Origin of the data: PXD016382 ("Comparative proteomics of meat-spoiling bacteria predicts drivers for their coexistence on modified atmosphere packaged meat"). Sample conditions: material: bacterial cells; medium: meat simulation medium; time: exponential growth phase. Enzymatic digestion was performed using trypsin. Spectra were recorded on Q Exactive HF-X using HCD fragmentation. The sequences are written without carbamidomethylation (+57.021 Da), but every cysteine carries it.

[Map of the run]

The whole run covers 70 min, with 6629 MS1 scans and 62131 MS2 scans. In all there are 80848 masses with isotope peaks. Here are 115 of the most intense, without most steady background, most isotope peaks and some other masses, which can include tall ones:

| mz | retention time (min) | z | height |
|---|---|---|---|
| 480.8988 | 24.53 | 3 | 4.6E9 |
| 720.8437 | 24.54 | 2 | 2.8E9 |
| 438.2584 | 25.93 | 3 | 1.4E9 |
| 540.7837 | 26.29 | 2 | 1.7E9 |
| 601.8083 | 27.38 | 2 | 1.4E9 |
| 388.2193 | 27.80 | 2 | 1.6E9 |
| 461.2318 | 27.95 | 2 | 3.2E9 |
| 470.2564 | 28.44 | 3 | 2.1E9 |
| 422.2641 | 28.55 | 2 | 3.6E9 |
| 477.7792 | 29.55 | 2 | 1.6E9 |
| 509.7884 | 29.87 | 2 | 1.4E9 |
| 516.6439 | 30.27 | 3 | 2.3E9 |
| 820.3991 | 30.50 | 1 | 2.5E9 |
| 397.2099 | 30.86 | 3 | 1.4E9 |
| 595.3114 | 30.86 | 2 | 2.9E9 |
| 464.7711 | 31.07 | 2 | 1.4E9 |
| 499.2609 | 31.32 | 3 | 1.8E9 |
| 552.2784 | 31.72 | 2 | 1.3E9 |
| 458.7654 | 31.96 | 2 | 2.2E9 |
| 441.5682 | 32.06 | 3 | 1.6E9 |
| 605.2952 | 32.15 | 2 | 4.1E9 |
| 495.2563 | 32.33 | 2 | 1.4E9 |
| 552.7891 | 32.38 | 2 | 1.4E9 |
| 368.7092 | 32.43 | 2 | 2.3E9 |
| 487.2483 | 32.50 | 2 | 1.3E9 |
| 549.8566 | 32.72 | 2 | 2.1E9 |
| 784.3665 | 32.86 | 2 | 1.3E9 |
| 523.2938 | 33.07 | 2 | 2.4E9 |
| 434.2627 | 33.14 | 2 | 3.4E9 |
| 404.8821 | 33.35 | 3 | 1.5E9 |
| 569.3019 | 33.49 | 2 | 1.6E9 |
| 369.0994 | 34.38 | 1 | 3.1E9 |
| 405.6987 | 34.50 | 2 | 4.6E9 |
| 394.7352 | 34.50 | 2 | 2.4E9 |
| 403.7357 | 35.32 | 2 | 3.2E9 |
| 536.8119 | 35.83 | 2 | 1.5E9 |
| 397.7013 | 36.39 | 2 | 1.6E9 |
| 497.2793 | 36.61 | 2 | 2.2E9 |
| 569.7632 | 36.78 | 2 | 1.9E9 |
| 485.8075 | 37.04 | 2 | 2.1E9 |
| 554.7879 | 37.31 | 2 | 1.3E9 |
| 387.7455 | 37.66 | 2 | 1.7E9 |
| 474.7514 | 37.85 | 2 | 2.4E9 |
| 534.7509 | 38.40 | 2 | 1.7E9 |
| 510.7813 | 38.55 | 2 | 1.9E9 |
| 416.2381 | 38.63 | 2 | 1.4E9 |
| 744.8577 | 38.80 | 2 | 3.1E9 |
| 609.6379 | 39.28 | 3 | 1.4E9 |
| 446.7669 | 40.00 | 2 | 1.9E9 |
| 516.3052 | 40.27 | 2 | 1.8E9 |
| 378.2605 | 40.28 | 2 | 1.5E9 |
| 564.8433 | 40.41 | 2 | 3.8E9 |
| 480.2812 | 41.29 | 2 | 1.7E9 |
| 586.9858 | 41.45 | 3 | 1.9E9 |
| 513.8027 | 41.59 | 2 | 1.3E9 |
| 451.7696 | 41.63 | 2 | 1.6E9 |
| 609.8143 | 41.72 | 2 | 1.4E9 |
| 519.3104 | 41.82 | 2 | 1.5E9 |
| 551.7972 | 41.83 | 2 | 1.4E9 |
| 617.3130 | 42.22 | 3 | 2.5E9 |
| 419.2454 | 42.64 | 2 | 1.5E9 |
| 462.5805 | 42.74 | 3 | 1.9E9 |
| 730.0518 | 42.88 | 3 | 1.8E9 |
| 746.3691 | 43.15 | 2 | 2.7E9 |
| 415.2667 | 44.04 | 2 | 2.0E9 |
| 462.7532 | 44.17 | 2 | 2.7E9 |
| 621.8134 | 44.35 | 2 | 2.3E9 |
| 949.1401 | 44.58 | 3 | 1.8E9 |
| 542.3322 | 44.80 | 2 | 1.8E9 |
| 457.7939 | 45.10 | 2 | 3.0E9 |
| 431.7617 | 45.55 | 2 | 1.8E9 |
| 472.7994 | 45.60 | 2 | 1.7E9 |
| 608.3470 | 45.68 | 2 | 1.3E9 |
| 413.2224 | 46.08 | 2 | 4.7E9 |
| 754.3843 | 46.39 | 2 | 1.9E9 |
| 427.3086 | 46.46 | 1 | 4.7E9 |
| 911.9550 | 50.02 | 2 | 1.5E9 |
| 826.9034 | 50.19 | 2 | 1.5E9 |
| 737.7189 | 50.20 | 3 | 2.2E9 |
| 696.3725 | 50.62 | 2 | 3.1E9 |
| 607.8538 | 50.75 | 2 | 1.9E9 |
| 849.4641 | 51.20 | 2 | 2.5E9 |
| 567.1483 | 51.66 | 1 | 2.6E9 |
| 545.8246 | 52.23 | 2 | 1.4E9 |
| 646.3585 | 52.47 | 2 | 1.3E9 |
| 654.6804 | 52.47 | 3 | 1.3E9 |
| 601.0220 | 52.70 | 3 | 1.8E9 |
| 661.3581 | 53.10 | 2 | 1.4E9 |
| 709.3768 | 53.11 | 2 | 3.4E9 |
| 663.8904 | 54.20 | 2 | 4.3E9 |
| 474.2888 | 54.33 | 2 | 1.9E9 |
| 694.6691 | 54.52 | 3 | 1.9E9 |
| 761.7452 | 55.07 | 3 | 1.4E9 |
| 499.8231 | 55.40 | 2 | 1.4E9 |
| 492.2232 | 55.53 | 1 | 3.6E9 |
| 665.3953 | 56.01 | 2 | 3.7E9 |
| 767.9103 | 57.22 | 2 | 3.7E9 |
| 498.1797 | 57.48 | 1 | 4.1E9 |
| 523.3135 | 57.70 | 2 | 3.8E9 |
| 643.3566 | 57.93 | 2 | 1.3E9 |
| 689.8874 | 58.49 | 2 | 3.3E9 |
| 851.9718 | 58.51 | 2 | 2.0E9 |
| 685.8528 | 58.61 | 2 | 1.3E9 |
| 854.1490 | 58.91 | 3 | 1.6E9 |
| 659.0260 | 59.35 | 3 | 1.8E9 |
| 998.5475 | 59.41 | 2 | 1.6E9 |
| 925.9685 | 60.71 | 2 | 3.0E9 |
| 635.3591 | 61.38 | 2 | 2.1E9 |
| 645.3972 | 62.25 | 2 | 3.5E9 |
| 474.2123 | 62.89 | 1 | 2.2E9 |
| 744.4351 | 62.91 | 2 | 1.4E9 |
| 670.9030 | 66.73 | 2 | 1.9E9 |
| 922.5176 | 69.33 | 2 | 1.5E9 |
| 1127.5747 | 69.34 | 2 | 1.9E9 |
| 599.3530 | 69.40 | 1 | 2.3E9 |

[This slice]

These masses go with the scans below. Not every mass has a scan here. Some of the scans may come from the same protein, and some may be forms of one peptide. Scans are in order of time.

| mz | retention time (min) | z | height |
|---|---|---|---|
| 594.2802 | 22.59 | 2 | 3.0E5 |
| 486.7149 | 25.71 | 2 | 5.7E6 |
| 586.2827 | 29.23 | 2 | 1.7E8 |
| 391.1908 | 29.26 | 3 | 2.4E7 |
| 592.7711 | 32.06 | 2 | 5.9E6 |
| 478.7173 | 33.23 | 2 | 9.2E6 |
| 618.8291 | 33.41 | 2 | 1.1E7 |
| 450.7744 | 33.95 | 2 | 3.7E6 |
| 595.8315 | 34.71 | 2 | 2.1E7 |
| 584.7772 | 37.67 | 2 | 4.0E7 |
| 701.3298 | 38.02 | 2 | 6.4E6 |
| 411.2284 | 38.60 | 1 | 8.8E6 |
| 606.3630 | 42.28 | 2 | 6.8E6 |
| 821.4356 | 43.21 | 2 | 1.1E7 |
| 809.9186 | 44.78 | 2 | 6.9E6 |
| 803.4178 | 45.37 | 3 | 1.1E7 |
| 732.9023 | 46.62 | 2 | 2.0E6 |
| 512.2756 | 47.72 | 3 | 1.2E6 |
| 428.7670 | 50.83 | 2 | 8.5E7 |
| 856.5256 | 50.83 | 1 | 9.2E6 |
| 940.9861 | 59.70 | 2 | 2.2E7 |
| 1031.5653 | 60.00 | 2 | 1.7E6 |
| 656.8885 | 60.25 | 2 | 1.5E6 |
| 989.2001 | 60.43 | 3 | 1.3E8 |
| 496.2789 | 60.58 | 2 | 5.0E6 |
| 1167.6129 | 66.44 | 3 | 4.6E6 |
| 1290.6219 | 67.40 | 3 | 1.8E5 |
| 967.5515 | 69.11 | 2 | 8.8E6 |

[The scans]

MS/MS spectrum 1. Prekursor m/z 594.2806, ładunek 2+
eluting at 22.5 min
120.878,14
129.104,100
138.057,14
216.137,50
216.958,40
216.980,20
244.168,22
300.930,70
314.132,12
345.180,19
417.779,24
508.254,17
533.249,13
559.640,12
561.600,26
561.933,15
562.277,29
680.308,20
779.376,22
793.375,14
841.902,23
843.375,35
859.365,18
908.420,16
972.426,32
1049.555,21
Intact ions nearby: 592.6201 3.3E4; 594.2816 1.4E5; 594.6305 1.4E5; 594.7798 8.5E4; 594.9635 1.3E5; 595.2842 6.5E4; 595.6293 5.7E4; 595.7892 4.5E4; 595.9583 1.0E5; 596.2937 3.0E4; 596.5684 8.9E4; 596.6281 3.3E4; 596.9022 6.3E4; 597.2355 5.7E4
Top candidate: SKEYGDM(+15.99)SVR
Estimated confidence: 90%
Peak identities:
  216.14 b2
  843.38 y7
  972.43 y8
  562.28 prec-CH4SO^2
  779.38 y7-CH4SO
  680.31 y6
  345.18 b3
  508.25 y4
  908.42 y8-CH4SO

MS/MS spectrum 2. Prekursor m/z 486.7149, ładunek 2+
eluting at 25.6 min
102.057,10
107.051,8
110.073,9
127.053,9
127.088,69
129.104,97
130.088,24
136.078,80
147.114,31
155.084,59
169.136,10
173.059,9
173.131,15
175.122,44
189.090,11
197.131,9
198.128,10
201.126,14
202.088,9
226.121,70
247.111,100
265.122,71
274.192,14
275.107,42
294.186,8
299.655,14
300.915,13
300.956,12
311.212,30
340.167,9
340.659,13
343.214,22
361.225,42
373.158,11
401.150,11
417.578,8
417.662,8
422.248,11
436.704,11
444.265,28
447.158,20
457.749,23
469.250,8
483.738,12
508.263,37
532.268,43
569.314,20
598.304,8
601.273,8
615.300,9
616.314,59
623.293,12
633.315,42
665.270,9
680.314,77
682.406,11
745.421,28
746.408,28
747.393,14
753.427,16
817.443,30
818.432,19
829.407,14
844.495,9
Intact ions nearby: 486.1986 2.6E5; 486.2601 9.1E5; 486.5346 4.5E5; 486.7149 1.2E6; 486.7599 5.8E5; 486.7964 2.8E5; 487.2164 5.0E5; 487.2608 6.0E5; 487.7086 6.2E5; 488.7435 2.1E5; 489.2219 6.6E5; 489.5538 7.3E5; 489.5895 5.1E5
Top candidate: EYGDM(+15.99)SVR
Estimated confidence: 99%
Peak identities:
  136.08 Y immonium
  680.31 y6
  265.12 a2
  616.31 y6-CH4SO
  175.12 y1
  275.11 b2-H2O
  361.23 y3
  508.26 y4
  444.27 y4-CH4SO
  343.21 y3-H2O
  447.16 b4-H2O
  274.19 y2
  340.66 y6^2
  623.29 y5
  102.06 a1

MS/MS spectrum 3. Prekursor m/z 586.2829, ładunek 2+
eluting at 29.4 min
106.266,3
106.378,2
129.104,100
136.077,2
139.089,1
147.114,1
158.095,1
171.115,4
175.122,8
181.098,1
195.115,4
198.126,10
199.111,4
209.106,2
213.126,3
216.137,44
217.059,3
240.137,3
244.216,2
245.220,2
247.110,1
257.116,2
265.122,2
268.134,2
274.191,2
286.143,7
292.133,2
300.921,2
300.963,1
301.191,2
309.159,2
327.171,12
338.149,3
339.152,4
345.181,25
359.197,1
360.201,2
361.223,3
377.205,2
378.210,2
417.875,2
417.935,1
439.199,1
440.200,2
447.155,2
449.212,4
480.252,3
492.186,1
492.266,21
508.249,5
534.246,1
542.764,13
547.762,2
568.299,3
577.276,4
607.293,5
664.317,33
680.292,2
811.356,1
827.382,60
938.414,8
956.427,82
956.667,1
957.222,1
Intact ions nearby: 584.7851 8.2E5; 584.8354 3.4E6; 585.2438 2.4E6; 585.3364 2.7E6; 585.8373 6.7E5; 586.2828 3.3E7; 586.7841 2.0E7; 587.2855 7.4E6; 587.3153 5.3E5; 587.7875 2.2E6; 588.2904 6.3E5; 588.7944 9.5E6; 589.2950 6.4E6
Relative to scan 1, the neutral mass is about 16.00 Da lighter. The peaks in common include scan 1's b2 and b3. Shifted by that mass: scan 1's y4 to 492.27, y6 to 664.32, y7 to 827.38, y8 to 956.43.
Top candidate: SKEYGDMSVR
Estimated confidence: 99%
Peak identities:
  956.43 y8
  827.38 y7
  216.14 b2
  664.32 y6
  345.18 b3
  492.27 y4
  542.76 y9^2
  327.17 b3-H2O
  198.13 b2-H2O
  938.41 y8-H2O
  175.12 y1
  607.29 y5
  508.25 b4
  577.28 prec-H2O^2
  199.11 b2-NH3
  480.25 a4
  361.22 y3
  274.19 y2
  136.08 Y immonium
  680.29 b6
  534.25 y9-NH3^2
  158.10 y1-NH3

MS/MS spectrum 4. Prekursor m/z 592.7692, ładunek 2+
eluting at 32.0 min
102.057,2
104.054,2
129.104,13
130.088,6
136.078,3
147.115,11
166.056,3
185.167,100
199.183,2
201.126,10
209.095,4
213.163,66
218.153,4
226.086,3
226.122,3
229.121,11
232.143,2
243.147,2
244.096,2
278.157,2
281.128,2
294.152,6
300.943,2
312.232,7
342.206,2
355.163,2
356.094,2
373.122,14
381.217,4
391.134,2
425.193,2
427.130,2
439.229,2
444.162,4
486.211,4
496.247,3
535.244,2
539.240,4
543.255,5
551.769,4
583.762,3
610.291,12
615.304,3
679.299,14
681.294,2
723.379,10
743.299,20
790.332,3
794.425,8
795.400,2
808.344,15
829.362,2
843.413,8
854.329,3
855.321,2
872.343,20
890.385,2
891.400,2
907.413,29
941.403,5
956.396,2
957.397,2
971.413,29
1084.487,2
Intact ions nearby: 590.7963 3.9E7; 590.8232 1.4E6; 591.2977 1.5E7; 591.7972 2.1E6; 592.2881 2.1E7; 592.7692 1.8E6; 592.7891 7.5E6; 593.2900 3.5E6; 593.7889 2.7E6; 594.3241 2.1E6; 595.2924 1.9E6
Top candidate: ENM(+15.99)ALNDYAK
Estimated confidence: 90%
Peak identities:
  373.12 b3-H2O
  129.10 y1-H2O
  610.29 y5
  147.12 y1
  201.13 y2-NH3
  723.38 y6
  130.09 y1-NH3
  218.15 y2
  381.22 y3
  444.16 b4-H2O
  136.08 Y immonium
  496.25 y4
  226.09 b2-H2O
  244.10 b2
  102.06 a1
  104.05 M immonium
  391.13 b3
Further peaks fit a co-eluting peptide: VIVEGM(+15.99)NM(+15.99)MK (2+, m/z 592.29): b2 213.16, y2 278.16, b3 312.23, y3 425.19, y4 539.24, y6 743.30, y7 872.34, y8 971.41

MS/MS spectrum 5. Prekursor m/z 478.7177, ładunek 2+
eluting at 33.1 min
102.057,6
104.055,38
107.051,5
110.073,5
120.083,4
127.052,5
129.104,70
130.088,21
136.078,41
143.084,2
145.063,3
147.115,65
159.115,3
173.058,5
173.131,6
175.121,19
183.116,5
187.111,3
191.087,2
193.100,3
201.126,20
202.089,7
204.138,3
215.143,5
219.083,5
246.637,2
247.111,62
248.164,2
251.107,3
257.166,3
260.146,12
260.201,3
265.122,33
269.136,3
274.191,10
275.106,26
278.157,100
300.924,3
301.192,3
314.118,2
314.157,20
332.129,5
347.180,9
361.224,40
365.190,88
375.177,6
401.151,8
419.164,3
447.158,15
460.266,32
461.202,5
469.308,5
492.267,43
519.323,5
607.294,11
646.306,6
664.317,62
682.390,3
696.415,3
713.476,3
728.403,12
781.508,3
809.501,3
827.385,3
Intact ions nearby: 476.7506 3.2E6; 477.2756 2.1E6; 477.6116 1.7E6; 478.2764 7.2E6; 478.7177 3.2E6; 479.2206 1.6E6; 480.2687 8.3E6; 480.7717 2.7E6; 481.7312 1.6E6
Relative to scan 2, this peptide measures about 15.99 Da lighter. Recurring here: scan 2's y1, y2 and y3. Shifted by that mass: scan 2's y4 to 492.27, y5 to 607.29, y6 to 664.32.
Top candidate: EYGDMSVR
Estimated confidence: 99%
Peak identities:
  664.32 y6
  492.27 y4
  136.08 Y immonium
  361.22 y3
  104.06 M immonium
  265.12 a2
  275.11 b2-H2O
  175.12 y1
  447.16 b4-H2O
  607.29 y5
  274.19 y2
  646.31 y6-H2O
  102.06 a1
  332.13 b3-H2O
  827.39 y7
  257.17 y2-NH3
  246.64 y4^2

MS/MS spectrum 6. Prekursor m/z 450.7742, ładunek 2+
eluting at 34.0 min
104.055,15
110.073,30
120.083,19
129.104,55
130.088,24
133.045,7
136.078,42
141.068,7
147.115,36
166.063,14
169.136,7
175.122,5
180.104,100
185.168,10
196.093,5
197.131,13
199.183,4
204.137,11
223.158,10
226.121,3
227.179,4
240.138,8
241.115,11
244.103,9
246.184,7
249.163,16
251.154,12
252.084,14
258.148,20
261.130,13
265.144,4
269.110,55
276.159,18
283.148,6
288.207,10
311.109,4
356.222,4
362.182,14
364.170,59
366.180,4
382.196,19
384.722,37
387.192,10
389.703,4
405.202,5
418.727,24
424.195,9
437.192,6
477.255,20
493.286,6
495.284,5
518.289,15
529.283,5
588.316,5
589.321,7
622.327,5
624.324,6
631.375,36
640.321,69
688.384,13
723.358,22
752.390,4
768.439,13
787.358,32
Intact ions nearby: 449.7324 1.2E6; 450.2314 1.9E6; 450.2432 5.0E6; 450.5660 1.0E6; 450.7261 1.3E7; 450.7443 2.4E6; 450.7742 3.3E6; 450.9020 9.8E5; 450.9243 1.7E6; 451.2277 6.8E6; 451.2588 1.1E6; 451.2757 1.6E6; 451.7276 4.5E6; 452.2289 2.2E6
Top candidate: HIDLFKK
Estimated confidence: 90%
Peak identities:
  147.12 y1
  110.07 H immonium
  130.09 y1-NH3
  120.08 F immonium
  251.15 b2
  223.16 a2
  240.14 b4^2
  366.18 b3

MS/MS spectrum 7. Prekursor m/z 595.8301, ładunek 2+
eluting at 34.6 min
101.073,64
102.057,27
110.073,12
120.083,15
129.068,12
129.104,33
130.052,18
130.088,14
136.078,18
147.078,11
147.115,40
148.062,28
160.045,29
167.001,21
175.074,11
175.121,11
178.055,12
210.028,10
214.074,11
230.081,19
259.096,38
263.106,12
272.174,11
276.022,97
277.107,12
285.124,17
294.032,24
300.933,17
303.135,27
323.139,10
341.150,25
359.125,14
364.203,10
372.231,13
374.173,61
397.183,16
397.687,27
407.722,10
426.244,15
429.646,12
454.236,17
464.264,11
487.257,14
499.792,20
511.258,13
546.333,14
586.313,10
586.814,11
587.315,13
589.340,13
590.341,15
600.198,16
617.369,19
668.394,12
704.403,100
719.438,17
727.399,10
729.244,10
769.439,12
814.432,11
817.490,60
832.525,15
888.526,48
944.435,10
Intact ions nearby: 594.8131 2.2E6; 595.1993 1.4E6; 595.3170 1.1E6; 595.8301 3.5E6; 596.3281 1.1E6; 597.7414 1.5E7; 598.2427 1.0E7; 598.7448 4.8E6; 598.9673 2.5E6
Top candidate: SSQAISASQLAK
Estimated confidence: 99%
Peak identities:
  704.40 y7
  101.07 Q immonium
  374.17 b4
  817.49 y8
  888.53 y9
  147.12 y1
  129.10 y1-H2O
  303.14 b3
  499.79 y10-H2O^2
  617.37 y6
  285.12 b3-H2O
  487.26 b5
  130.09 y1-NH3
  546.33 y5
  587.32 prec-NH3^2
  175.07 b2
  147.08 a2

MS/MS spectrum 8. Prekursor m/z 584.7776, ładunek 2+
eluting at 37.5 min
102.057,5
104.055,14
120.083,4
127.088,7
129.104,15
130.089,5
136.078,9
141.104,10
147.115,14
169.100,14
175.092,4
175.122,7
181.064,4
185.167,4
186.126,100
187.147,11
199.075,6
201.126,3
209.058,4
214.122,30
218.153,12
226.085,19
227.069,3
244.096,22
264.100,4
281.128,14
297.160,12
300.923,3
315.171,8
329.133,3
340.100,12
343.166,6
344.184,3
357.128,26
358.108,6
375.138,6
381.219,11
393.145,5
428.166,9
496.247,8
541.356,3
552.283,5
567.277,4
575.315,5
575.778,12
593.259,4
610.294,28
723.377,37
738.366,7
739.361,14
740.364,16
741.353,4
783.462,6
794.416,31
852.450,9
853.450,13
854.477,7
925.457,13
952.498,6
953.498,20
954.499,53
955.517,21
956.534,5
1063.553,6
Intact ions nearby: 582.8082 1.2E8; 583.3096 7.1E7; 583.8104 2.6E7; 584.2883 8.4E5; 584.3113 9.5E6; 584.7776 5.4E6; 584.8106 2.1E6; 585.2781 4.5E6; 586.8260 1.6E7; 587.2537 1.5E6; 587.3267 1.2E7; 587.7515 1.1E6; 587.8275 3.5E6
Relative to scan 4, this peptide measures about 15.98 Da lighter. Shared peaks include that scan's b2, y1, y2, y3, y4, y5 and y6.
Top candidate: ENMALNDYAK
Estimated confidence: 99%
Peak identities:
  723.38 y6
  794.42 y7
  610.29 y5
  357.13 b3-H2O
  244.10 b2
  226.09 b2-H2O
  129.10 y1-H2O
  147.12 y1
  104.06 M immonium
  925.46 y8
  575.78 prec-H2O^2
  218.15 y2
  381.22 y3
  428.17 b4-H2O
  136.08 Y immonium
  496.25 y4
  375.14 b3
  358.11 b3-NH3
  343.17 LND internal
  130.09 y1-NH3
  102.06 a1
  393.15 NDY internal
  593.26 y5-NH3
  227.07 b2-NH3
  201.13 y2-NH3

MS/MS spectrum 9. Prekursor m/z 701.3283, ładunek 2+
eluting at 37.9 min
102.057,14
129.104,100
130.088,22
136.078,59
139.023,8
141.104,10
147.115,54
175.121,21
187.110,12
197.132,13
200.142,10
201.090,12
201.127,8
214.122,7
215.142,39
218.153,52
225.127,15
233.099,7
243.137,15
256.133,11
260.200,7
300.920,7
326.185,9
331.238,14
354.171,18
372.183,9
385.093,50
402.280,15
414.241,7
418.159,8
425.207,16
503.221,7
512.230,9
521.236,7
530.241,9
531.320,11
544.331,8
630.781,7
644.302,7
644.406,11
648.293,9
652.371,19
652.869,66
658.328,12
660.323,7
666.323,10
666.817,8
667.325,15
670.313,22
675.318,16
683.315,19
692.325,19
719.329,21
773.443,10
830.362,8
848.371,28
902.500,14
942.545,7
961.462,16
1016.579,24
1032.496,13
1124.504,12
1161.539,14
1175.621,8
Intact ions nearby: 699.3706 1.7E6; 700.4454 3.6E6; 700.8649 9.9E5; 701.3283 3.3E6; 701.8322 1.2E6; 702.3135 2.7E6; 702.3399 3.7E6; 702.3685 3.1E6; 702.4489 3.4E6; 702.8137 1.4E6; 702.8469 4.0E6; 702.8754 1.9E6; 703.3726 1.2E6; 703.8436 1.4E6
Top candidate: no confident match

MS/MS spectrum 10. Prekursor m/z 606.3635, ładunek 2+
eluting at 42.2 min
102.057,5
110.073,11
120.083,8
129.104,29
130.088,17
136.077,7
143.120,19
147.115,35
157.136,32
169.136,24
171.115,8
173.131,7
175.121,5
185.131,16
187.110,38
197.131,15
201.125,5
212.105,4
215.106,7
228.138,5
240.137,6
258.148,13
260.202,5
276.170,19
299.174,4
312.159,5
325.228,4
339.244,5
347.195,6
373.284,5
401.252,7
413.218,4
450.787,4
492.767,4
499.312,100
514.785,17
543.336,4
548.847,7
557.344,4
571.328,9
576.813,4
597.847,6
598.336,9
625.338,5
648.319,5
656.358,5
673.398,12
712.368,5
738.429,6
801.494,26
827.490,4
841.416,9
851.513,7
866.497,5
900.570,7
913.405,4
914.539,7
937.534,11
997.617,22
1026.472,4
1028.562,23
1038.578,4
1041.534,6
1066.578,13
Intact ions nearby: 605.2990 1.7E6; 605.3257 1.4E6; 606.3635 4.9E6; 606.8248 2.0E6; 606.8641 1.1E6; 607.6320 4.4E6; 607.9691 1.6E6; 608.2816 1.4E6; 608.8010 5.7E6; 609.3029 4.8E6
Top candidate: DVPVKANDLLK
Estimated confidence: 99%
Peak identities:
  499.31 y9^2
  187.11 a2
  147.12 y1
  129.10 y1-H2O
  801.49 y7
  169.14 VP-CO internal
  997.62 y9
  130.09 y1-NH3
  197.13 VP internal
  673.40 y6
  900.57 y8
  215.11 b2
  548.85 y10^2
  401.25 y7^2
  597.85 prec-NH3^2
  312.16 b3
  625.34 PVKAND internal
  260.20 y2
  373.28 y3
  325.23 PVK internal
  450.79 y8^2

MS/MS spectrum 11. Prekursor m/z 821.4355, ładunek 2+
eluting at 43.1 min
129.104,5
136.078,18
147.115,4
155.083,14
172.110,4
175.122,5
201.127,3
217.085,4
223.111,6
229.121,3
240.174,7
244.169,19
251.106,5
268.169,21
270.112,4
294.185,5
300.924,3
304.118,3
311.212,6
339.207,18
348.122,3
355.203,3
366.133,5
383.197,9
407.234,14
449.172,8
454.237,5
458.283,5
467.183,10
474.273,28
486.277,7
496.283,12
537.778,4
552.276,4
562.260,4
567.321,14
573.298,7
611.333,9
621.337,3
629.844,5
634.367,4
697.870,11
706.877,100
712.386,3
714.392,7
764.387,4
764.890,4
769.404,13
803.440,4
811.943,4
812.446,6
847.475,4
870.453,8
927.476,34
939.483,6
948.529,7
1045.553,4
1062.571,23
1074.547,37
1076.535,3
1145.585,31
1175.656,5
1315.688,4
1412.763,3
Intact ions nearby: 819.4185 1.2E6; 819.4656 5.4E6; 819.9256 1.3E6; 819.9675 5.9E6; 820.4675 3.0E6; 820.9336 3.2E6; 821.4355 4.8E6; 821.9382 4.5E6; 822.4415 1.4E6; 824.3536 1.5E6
Top candidate: LDPGLAFGTGTHPTTR isolated at M+1
Estimated confidence: 99%
Peak identities:
  706.88 y14^2
  1074.55 y10
  927.48 y9
  1145.59 y11
  474.27 y4
  268.17 PGL internal
  339.21 PGLA internal
  567.32 b6
  155.08 PG internal
  769.40 y7
  496.28 b5
  697.87 y14-H2O^2
  383.20 b4
  611.33 y5
  870.45 y8
  714.39 b7
  486.28 PGLAF internal
  573.30 y11^2
  175.12 y1
  629.84 y12^2
  270.11 DPG internal
  537.78 y10^2
  764.89 y15^2 isotope
  1315.69 y13
  764.39 y15^2
  712.39 y6
  201.13 a2
  229.12 b2
  355.20 a4

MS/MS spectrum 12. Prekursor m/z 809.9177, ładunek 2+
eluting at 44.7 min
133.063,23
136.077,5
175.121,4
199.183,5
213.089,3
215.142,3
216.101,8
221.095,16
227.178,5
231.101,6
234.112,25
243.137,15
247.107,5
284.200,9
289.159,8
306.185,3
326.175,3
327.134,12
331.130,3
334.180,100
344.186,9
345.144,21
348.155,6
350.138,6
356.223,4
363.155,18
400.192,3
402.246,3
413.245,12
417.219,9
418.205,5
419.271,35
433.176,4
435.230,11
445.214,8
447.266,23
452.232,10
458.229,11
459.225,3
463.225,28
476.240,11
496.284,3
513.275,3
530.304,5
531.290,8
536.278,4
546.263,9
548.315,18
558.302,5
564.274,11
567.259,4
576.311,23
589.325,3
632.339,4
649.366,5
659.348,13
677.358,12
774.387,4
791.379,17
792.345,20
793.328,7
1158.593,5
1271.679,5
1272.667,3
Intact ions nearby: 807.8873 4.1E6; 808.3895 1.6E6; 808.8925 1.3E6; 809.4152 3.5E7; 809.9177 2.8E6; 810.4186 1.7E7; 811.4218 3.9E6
Top candidate: KSEPFNASPSIITNN
Estimated confidence: 90%
Peak identities:
  133.06 y1
  348.16 y3
  1158.59 b11
  247.11 y2
  1271.68 b12
  774.39 b7
  331.13 y3-NH3

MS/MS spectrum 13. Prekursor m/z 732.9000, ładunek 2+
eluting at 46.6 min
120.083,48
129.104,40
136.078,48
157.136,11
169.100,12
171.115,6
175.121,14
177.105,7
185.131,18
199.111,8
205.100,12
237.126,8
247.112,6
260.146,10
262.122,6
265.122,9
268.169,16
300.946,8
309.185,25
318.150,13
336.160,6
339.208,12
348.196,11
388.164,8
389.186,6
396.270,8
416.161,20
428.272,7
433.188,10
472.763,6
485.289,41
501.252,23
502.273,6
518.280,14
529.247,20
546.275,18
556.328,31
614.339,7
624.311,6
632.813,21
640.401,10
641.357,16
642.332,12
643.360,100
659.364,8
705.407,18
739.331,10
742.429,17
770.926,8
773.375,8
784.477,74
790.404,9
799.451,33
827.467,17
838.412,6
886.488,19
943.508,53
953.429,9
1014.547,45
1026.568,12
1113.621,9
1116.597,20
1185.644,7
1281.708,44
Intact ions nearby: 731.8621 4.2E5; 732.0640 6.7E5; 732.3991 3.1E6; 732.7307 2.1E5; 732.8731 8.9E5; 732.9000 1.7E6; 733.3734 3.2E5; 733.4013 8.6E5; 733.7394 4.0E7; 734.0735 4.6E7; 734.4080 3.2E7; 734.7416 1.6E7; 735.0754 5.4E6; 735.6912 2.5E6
Top candidate: LAYTACPTNAILR isolated at M+1
Estimated confidence: 60%
Peak identities:
  784.48 y7
  136.08 Y immonium
  1116.60 y10
  185.13 b2
  175.12 y1
  157.14 a2
  348.20 b3
  472.76 y8^2
  502.27 b5-H2O

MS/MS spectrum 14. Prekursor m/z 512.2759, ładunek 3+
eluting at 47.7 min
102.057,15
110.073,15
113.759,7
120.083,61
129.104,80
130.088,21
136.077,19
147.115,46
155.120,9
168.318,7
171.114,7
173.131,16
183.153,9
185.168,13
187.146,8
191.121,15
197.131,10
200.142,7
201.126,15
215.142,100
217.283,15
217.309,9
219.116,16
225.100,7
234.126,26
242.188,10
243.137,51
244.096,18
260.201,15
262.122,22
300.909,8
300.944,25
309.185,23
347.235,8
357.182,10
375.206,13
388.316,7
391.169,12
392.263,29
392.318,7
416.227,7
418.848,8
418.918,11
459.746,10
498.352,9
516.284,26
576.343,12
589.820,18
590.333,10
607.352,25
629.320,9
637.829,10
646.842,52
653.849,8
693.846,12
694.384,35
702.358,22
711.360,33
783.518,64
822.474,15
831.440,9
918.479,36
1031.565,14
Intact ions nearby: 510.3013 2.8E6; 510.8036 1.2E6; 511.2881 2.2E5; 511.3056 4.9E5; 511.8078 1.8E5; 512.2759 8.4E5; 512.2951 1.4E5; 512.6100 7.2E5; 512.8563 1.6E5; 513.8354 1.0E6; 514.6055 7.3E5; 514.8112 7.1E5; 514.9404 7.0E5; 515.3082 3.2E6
Top candidate: LENFLSHSPYSIK
Estimated confidence: 99%
Peak identities:
  215.14 a2
  129.10 y1-H2O
  120.08 F immonium
  646.84 y11^2
  243.14 b2
  147.12 y1
  918.48 y8
  694.38 y6
  711.36 y12^2
  516.28 y9^2
  234.13 NF-CO internal
  607.35 y5
  262.12 NF internal
  702.36 y12-H2O^2
  130.09 y1-NH3
  136.08 Y immonium
  589.82 y10^2
  244.10 EN internal
  173.13 LS-CO internal
  102.06 E immonium
  260.20 y2
  201.13 LS internal
  110.07 H immonium
  1031.57 y9
  375.21 NFL internal
  242.19 y2-H2O
  459.75 y8^2
  357.18 b3
  637.83 y11-H2O^2
  590.33 y5-NH3
  831.44 y7
  347.24 y3
  416.23 y7^2
  225.10 SH internal

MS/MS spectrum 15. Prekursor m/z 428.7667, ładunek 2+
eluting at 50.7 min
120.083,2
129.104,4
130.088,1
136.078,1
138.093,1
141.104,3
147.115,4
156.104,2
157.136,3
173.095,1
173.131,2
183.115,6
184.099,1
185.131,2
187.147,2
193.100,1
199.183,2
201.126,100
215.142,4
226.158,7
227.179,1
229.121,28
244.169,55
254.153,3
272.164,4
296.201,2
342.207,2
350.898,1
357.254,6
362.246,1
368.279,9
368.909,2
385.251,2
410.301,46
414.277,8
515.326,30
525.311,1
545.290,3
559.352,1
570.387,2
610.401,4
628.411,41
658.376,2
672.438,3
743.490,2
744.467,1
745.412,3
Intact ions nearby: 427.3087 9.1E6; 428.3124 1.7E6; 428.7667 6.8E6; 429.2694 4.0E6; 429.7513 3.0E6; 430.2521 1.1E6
Top candidate: DLLTGLPK
Estimated confidence: 99%
Peak identities:
  201.13 a2
  244.17 y2
  628.41 y6
  515.33 y5
  229.12 b2
  414.28 y4
  226.16 y2-H2O
  357.25 y3
  147.12 y1
  610.40 y6-H2O
  129.10 y1-H2O
  272.16 LTG internal
  215.14 LT internal
  254.15 LTG-H2O internal
  199.18 LL-CO internal
  342.21 b3
  385.25 LLTG internal
  187.15 LT-CO internal
  130.09 y1-NH3
  227.18 LL internal
  362.25 y7-H2O^2

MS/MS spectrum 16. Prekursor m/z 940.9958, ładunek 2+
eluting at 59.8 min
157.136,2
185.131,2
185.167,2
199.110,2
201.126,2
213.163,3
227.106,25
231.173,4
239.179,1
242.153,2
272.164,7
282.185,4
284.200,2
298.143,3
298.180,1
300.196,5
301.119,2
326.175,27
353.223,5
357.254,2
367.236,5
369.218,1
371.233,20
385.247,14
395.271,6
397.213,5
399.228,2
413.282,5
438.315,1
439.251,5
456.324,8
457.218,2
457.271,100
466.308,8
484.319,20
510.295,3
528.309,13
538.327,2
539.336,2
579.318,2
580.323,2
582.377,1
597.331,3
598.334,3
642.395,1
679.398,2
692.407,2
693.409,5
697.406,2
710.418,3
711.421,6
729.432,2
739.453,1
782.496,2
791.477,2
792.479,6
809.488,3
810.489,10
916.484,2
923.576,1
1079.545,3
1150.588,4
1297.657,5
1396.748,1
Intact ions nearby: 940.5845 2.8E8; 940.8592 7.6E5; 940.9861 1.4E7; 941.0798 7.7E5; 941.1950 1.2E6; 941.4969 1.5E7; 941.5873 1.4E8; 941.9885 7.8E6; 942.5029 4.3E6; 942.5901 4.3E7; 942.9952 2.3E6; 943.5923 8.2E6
Top candidate: ALGAGDVFAYDLDEVAVR
Estimated confidence: 90%
Peak identities:
  1297.66 y11
  1150.59 y10
  1079.55 y9
  916.48 y8
  185.13 b2
  242.15 b3
  157.14 a2

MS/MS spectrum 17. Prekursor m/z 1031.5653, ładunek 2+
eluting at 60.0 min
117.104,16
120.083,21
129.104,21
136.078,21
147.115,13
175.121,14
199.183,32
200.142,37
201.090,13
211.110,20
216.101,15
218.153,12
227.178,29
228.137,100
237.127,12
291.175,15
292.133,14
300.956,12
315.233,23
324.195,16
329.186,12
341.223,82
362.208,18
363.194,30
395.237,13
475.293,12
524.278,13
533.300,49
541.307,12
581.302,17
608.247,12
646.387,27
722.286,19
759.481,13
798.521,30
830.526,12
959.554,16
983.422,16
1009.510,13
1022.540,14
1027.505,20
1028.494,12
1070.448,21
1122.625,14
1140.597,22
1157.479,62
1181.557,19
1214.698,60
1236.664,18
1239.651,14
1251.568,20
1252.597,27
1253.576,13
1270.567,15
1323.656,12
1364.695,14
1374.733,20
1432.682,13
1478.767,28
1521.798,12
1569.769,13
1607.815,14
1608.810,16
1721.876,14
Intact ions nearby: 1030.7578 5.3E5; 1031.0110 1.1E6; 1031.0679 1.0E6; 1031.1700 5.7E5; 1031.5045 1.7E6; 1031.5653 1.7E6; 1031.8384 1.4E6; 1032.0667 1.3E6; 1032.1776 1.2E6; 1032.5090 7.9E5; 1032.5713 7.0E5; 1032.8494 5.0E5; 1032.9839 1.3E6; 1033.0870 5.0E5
Top candidate: LLNLENQNYEALLGLSEK isolated at M+1
Estimated confidence: 99%
Peak identities:
  341.22 b3
  533.30 y5
  199.18 a2
  363.19 y3
  227.18 b2
  1478.77 y13
  646.39 y6
  136.08 Y immonium
  129.10 y1-H2O
  1236.66 y11
  324.20 b3-NH3
  1608.81 y14 isotope
  959.55 y9
  1122.63 y10
  1607.82 y14
  1022.54 prec-NH3^2
  147.12 y1

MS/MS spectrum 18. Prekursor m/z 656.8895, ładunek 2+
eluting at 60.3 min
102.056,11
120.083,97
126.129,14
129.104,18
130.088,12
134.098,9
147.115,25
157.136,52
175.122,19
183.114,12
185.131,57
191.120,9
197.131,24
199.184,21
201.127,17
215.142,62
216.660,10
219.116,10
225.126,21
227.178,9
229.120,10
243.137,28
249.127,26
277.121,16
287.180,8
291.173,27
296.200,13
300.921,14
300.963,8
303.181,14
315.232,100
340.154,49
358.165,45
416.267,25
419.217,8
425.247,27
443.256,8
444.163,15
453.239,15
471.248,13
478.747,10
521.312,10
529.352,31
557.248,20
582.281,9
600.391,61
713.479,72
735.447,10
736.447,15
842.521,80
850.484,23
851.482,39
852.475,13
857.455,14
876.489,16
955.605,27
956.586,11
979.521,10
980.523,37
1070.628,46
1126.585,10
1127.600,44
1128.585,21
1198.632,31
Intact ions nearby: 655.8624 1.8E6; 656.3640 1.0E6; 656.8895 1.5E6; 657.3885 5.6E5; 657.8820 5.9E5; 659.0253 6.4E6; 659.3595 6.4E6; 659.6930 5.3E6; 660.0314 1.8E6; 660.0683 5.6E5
Top candidate: ELDIELALLQR
Estimated confidence: 99%
Peak identities:
  842.52 y7
  713.48 y6
  215.14 a2
  600.39 y5
  340.15 b3-H2O
  1070.63 y9
  358.17 b3
  529.35 y4
  243.14 b2
  955.61 y8
  416.27 y3
  225.13 b2-H2O
  175.12 y1
  453.24 b4-H2O
  303.18 y2
  471.25 b4
  102.06 a1
  582.28 b5-H2O
  443.26 a4

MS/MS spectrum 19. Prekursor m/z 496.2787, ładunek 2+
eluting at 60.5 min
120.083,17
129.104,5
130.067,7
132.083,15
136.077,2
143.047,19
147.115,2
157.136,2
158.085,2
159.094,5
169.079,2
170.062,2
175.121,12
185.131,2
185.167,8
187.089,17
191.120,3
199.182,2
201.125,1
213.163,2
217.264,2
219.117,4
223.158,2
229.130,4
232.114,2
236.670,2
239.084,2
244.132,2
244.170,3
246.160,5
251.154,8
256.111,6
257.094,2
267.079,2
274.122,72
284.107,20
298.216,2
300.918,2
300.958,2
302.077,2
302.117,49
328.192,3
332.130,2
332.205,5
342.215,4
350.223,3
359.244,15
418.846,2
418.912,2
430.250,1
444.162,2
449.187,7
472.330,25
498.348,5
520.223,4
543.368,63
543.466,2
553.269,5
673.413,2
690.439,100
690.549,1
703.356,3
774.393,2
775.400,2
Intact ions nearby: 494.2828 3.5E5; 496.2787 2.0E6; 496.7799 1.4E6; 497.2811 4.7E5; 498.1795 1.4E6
Top candidate: DWFAIIAR
Estimated confidence: 99%
Peak identities:
  690.44 y6
  274.12 a2
  543.37 y5
  302.12 b2
  472.33 y4
  284.11 b2-H2O
  120.08 F immonium
  359.24 y3
  175.12 y1
  449.19 b3
  246.16 y2
  159.09 W immonium
  219.12 FA internal
  342.22 y3-NH3
  520.22 b4
  229.13 y2-NH3
  191.12 FA-CO internal
  185.13 AI internal
  298.22 AII internal
  236.67 y4^2
  157.14 AI-CO internal
  673.41 y6-NH3
  430.25 y7-NH3^2

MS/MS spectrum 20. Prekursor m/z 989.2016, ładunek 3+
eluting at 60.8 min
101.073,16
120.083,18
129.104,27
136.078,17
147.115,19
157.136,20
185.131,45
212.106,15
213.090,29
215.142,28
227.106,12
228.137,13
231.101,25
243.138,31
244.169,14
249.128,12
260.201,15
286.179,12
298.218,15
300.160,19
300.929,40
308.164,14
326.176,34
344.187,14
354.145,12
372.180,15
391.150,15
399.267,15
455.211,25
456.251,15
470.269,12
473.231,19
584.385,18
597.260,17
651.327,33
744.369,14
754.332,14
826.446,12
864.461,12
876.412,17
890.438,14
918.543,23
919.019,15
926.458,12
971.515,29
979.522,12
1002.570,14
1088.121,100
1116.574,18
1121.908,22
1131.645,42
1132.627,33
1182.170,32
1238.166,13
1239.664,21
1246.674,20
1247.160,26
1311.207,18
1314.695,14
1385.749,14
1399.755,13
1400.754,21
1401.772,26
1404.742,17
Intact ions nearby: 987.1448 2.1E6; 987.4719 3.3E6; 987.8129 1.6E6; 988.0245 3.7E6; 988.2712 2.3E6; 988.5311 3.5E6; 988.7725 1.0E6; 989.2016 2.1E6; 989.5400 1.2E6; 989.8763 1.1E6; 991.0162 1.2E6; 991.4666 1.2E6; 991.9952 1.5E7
Top candidate: ETLEETSPEISADVIDHGIVLTGGGALLK isolated at M+1
Estimated confidence: 60%
Peak identities:
  1088.12 y22^2
  1131.65 y23^2
  326.18 b3-H2O
  1182.17 y24^2
  213.09 b2-H2O
  129.10 y1-H2O
  231.10 b2
  147.12 y1
  473.23 b4
  1311.21 y26^2
  298.22 ALL internal
  260.20 y2
  372.18 LEE internal
  344.19 b3
  1238.17 y25-NH3^2

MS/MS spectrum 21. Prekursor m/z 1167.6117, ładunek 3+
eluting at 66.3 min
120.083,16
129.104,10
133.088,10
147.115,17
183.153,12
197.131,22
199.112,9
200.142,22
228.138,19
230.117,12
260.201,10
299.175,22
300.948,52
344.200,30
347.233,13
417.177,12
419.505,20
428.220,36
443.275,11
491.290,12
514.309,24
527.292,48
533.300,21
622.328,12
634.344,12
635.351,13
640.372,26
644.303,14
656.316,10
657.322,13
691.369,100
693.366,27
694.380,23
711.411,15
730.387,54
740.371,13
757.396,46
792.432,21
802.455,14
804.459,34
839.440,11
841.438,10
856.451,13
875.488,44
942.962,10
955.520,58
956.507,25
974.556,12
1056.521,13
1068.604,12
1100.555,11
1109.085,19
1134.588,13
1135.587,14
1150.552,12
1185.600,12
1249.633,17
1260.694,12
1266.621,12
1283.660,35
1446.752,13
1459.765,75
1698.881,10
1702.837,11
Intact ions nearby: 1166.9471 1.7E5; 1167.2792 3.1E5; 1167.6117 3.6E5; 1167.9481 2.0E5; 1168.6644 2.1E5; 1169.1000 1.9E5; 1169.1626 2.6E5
Top candidate: NIAEVIADETQVPVFVANEPLDCVAIGTGESLK isolated at M+2
Estimated confidence: 75%
Close rivals: NIAEVIADETQVPVFVAN(+0.98)EPLDCVAIGTGESLK isolated at M+1, probability 25%
Either deamidation, or the instrument picked a heavier isotope.
Peak identities (best match):
  691.37 y7
  1459.77 y14
  730.39 y14^2
  527.29 b5
  875.49 y9
  428.22 b4
  1283.66 b12
  804.46 y8
  344.20 PVF internal
  640.37 b6
  514.31 PVFVA internal
  694.38 b7-NH3
  200.14 a2
  197.13 VP internal
  299.18 b3
  533.30 y5
  228.14 b2
  147.12 y1
  1249.63 y12
  120.08 F immonium
  711.41 b7
  1135.59 y11 isotope
  657.32 PLDCVA internal isotope
  1056.52 b10
  1134.59 y11
  635.35 y6 isotope
  347.23 y3
  1266.62 b12-NH3
  230.12 TQ internal
  634.34 y6
  974.56 y10
  1702.84 y16
  129.10 y1-H2O
  260.20 y2
  656.32 PLDCVA internal

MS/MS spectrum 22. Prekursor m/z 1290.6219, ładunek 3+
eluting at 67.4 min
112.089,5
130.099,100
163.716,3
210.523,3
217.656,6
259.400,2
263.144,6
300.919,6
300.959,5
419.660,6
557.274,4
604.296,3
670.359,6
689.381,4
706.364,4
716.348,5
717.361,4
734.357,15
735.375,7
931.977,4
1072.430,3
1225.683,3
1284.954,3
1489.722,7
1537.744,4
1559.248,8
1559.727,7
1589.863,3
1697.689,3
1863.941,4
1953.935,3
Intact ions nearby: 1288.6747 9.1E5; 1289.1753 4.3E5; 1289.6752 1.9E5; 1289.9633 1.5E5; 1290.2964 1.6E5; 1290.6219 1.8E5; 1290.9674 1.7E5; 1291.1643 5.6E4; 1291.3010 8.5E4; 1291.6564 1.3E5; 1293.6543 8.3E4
Top candidate: unidentified

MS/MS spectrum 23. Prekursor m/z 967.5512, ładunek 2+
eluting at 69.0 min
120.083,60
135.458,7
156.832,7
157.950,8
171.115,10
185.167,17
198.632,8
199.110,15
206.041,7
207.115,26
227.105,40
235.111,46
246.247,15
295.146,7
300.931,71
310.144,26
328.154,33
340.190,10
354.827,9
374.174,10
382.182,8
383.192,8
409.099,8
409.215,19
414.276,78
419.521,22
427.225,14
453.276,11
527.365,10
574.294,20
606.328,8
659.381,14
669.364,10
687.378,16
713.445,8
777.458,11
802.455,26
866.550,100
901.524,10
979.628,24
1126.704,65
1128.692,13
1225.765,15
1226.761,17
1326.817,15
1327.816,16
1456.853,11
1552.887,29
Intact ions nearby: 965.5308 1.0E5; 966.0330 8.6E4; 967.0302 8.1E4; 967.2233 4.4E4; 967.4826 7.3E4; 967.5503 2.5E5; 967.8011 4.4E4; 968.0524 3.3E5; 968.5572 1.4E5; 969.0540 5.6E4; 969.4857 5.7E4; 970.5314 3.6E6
Top candidate: AYFPETVFLPEILPGIK
Estimated confidence: 99%
Peak identities:
  866.55 y8
  414.28 y4
  1126.70 y10
  120.08 F immonium
  235.11 b2
  227.11 PE internal
  328.15 PET internal
  1552.89 y14
  207.12 a2
  310.14 PET-H2O internal
  979.63 y9
  574.29 PETVF internal
  1226.76 y11 isotope
  687.38 PETVFL internal
  1327.82 y12 isotope
  199.11 PE-CO internal
  1225.77 y11
  1326.82 y12
  427.23 PETV internal
  453.28 LPEI internal
  340.19 LPE internal
  527.37 y5
  374.17 FPE internal
  171.12 GI internal
  382.18 b3

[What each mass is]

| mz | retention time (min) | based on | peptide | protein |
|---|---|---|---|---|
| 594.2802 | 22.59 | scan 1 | SKEYGDM(+15.99)SVR | mreB |
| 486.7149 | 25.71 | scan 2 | EYGDM(+15.99)SVR | mreB |
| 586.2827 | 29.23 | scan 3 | SKEYGDMSVR | mreB |
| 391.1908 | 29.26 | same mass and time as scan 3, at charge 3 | SKEYGDMSVR | mreB |
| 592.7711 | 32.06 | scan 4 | ENM(+15.99)ALNDYAK | prmA |
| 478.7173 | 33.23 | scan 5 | EYGDMSVR | mreB |
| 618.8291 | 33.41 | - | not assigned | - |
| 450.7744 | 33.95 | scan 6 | HIDLFKK | mreB |
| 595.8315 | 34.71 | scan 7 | SSQAISASQLAK | Transcription repressor NadR (A0AAW9JTE0) |
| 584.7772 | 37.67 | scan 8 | ENMALNDYAK | prmA |
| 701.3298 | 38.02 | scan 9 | not assigned | - |
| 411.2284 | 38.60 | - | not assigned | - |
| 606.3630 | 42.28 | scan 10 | DVPVKANDLLK | prmA |
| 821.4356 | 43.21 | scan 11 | LDPGLAFGTGTHPTTR isolated at M+1 | prmA |
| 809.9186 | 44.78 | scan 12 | KSEPFNASPSIITNN | Ferredoxin (A0AAW9K779) |
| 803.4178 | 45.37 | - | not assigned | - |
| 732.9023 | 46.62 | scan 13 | LAYTACPTNAILR isolated at M+1 (uncertain) | Ferredoxin (A0AAW9K779), if the peptide is right |
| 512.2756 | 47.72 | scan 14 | LENFLSHSPYSIK | YigZ family protein (A0AAW9K1X8) |
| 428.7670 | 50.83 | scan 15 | DLLTGLPK | mreB |
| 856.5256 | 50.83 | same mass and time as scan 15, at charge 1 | DLLTGLPK | mreB |
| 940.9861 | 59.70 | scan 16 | ALGAGDVFAYDLDEVAVR | prmA |
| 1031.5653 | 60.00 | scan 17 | LLNLENQNYEALLGLSEK isolated at M+1 | HTH merR-type domain-containing protein (A0AAW9K2X5) |
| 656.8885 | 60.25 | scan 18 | ELDIELALLQR | HTH merR-type domain-containing protein (A0AAW9K2X5) |
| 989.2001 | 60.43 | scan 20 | ETLEETSPEISADVIDHGIVLTGGGALLK isolated at M+1 (uncertain) | mreB, if the peptide is right |
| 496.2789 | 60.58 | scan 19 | DWFAIIAR | prmA |
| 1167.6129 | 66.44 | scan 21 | NIAEVIADETQVPVFVANEPLDCVAIGTGESLK isolated at M+2 (uncertain) | mreB |
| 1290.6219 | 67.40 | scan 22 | not assigned | - |
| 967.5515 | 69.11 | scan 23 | AYFPETVFLPEILPGIK | prmA |

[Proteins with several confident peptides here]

- Scans 1, 2, 3, 5, 6, 15 and 21: 5 peptides of Cell shape-determining protein MreB (mreB, A0AAW9JX55). These scans cover residues 220-229, 232-239 and 294-333 of its 337 residues. Scan 20 may belong here too.
- Scans 4, 8, 10, 11, 16, 19 and 23: 6 peptides of Ribosomal protein L11 methyltransferase (prmA, A0AAW9JRU0). These scans cover residues 66-82, 148-163, 195-212, 216-236 and 303-310 of its 316 residues.
- Scans 17 and 18: 2 peptides of HTH merR-type domain-containing protein (RAK27_03865, A0AAW9K2X5). These scans cover residues 15-25 and 128-145 of its 298 residues.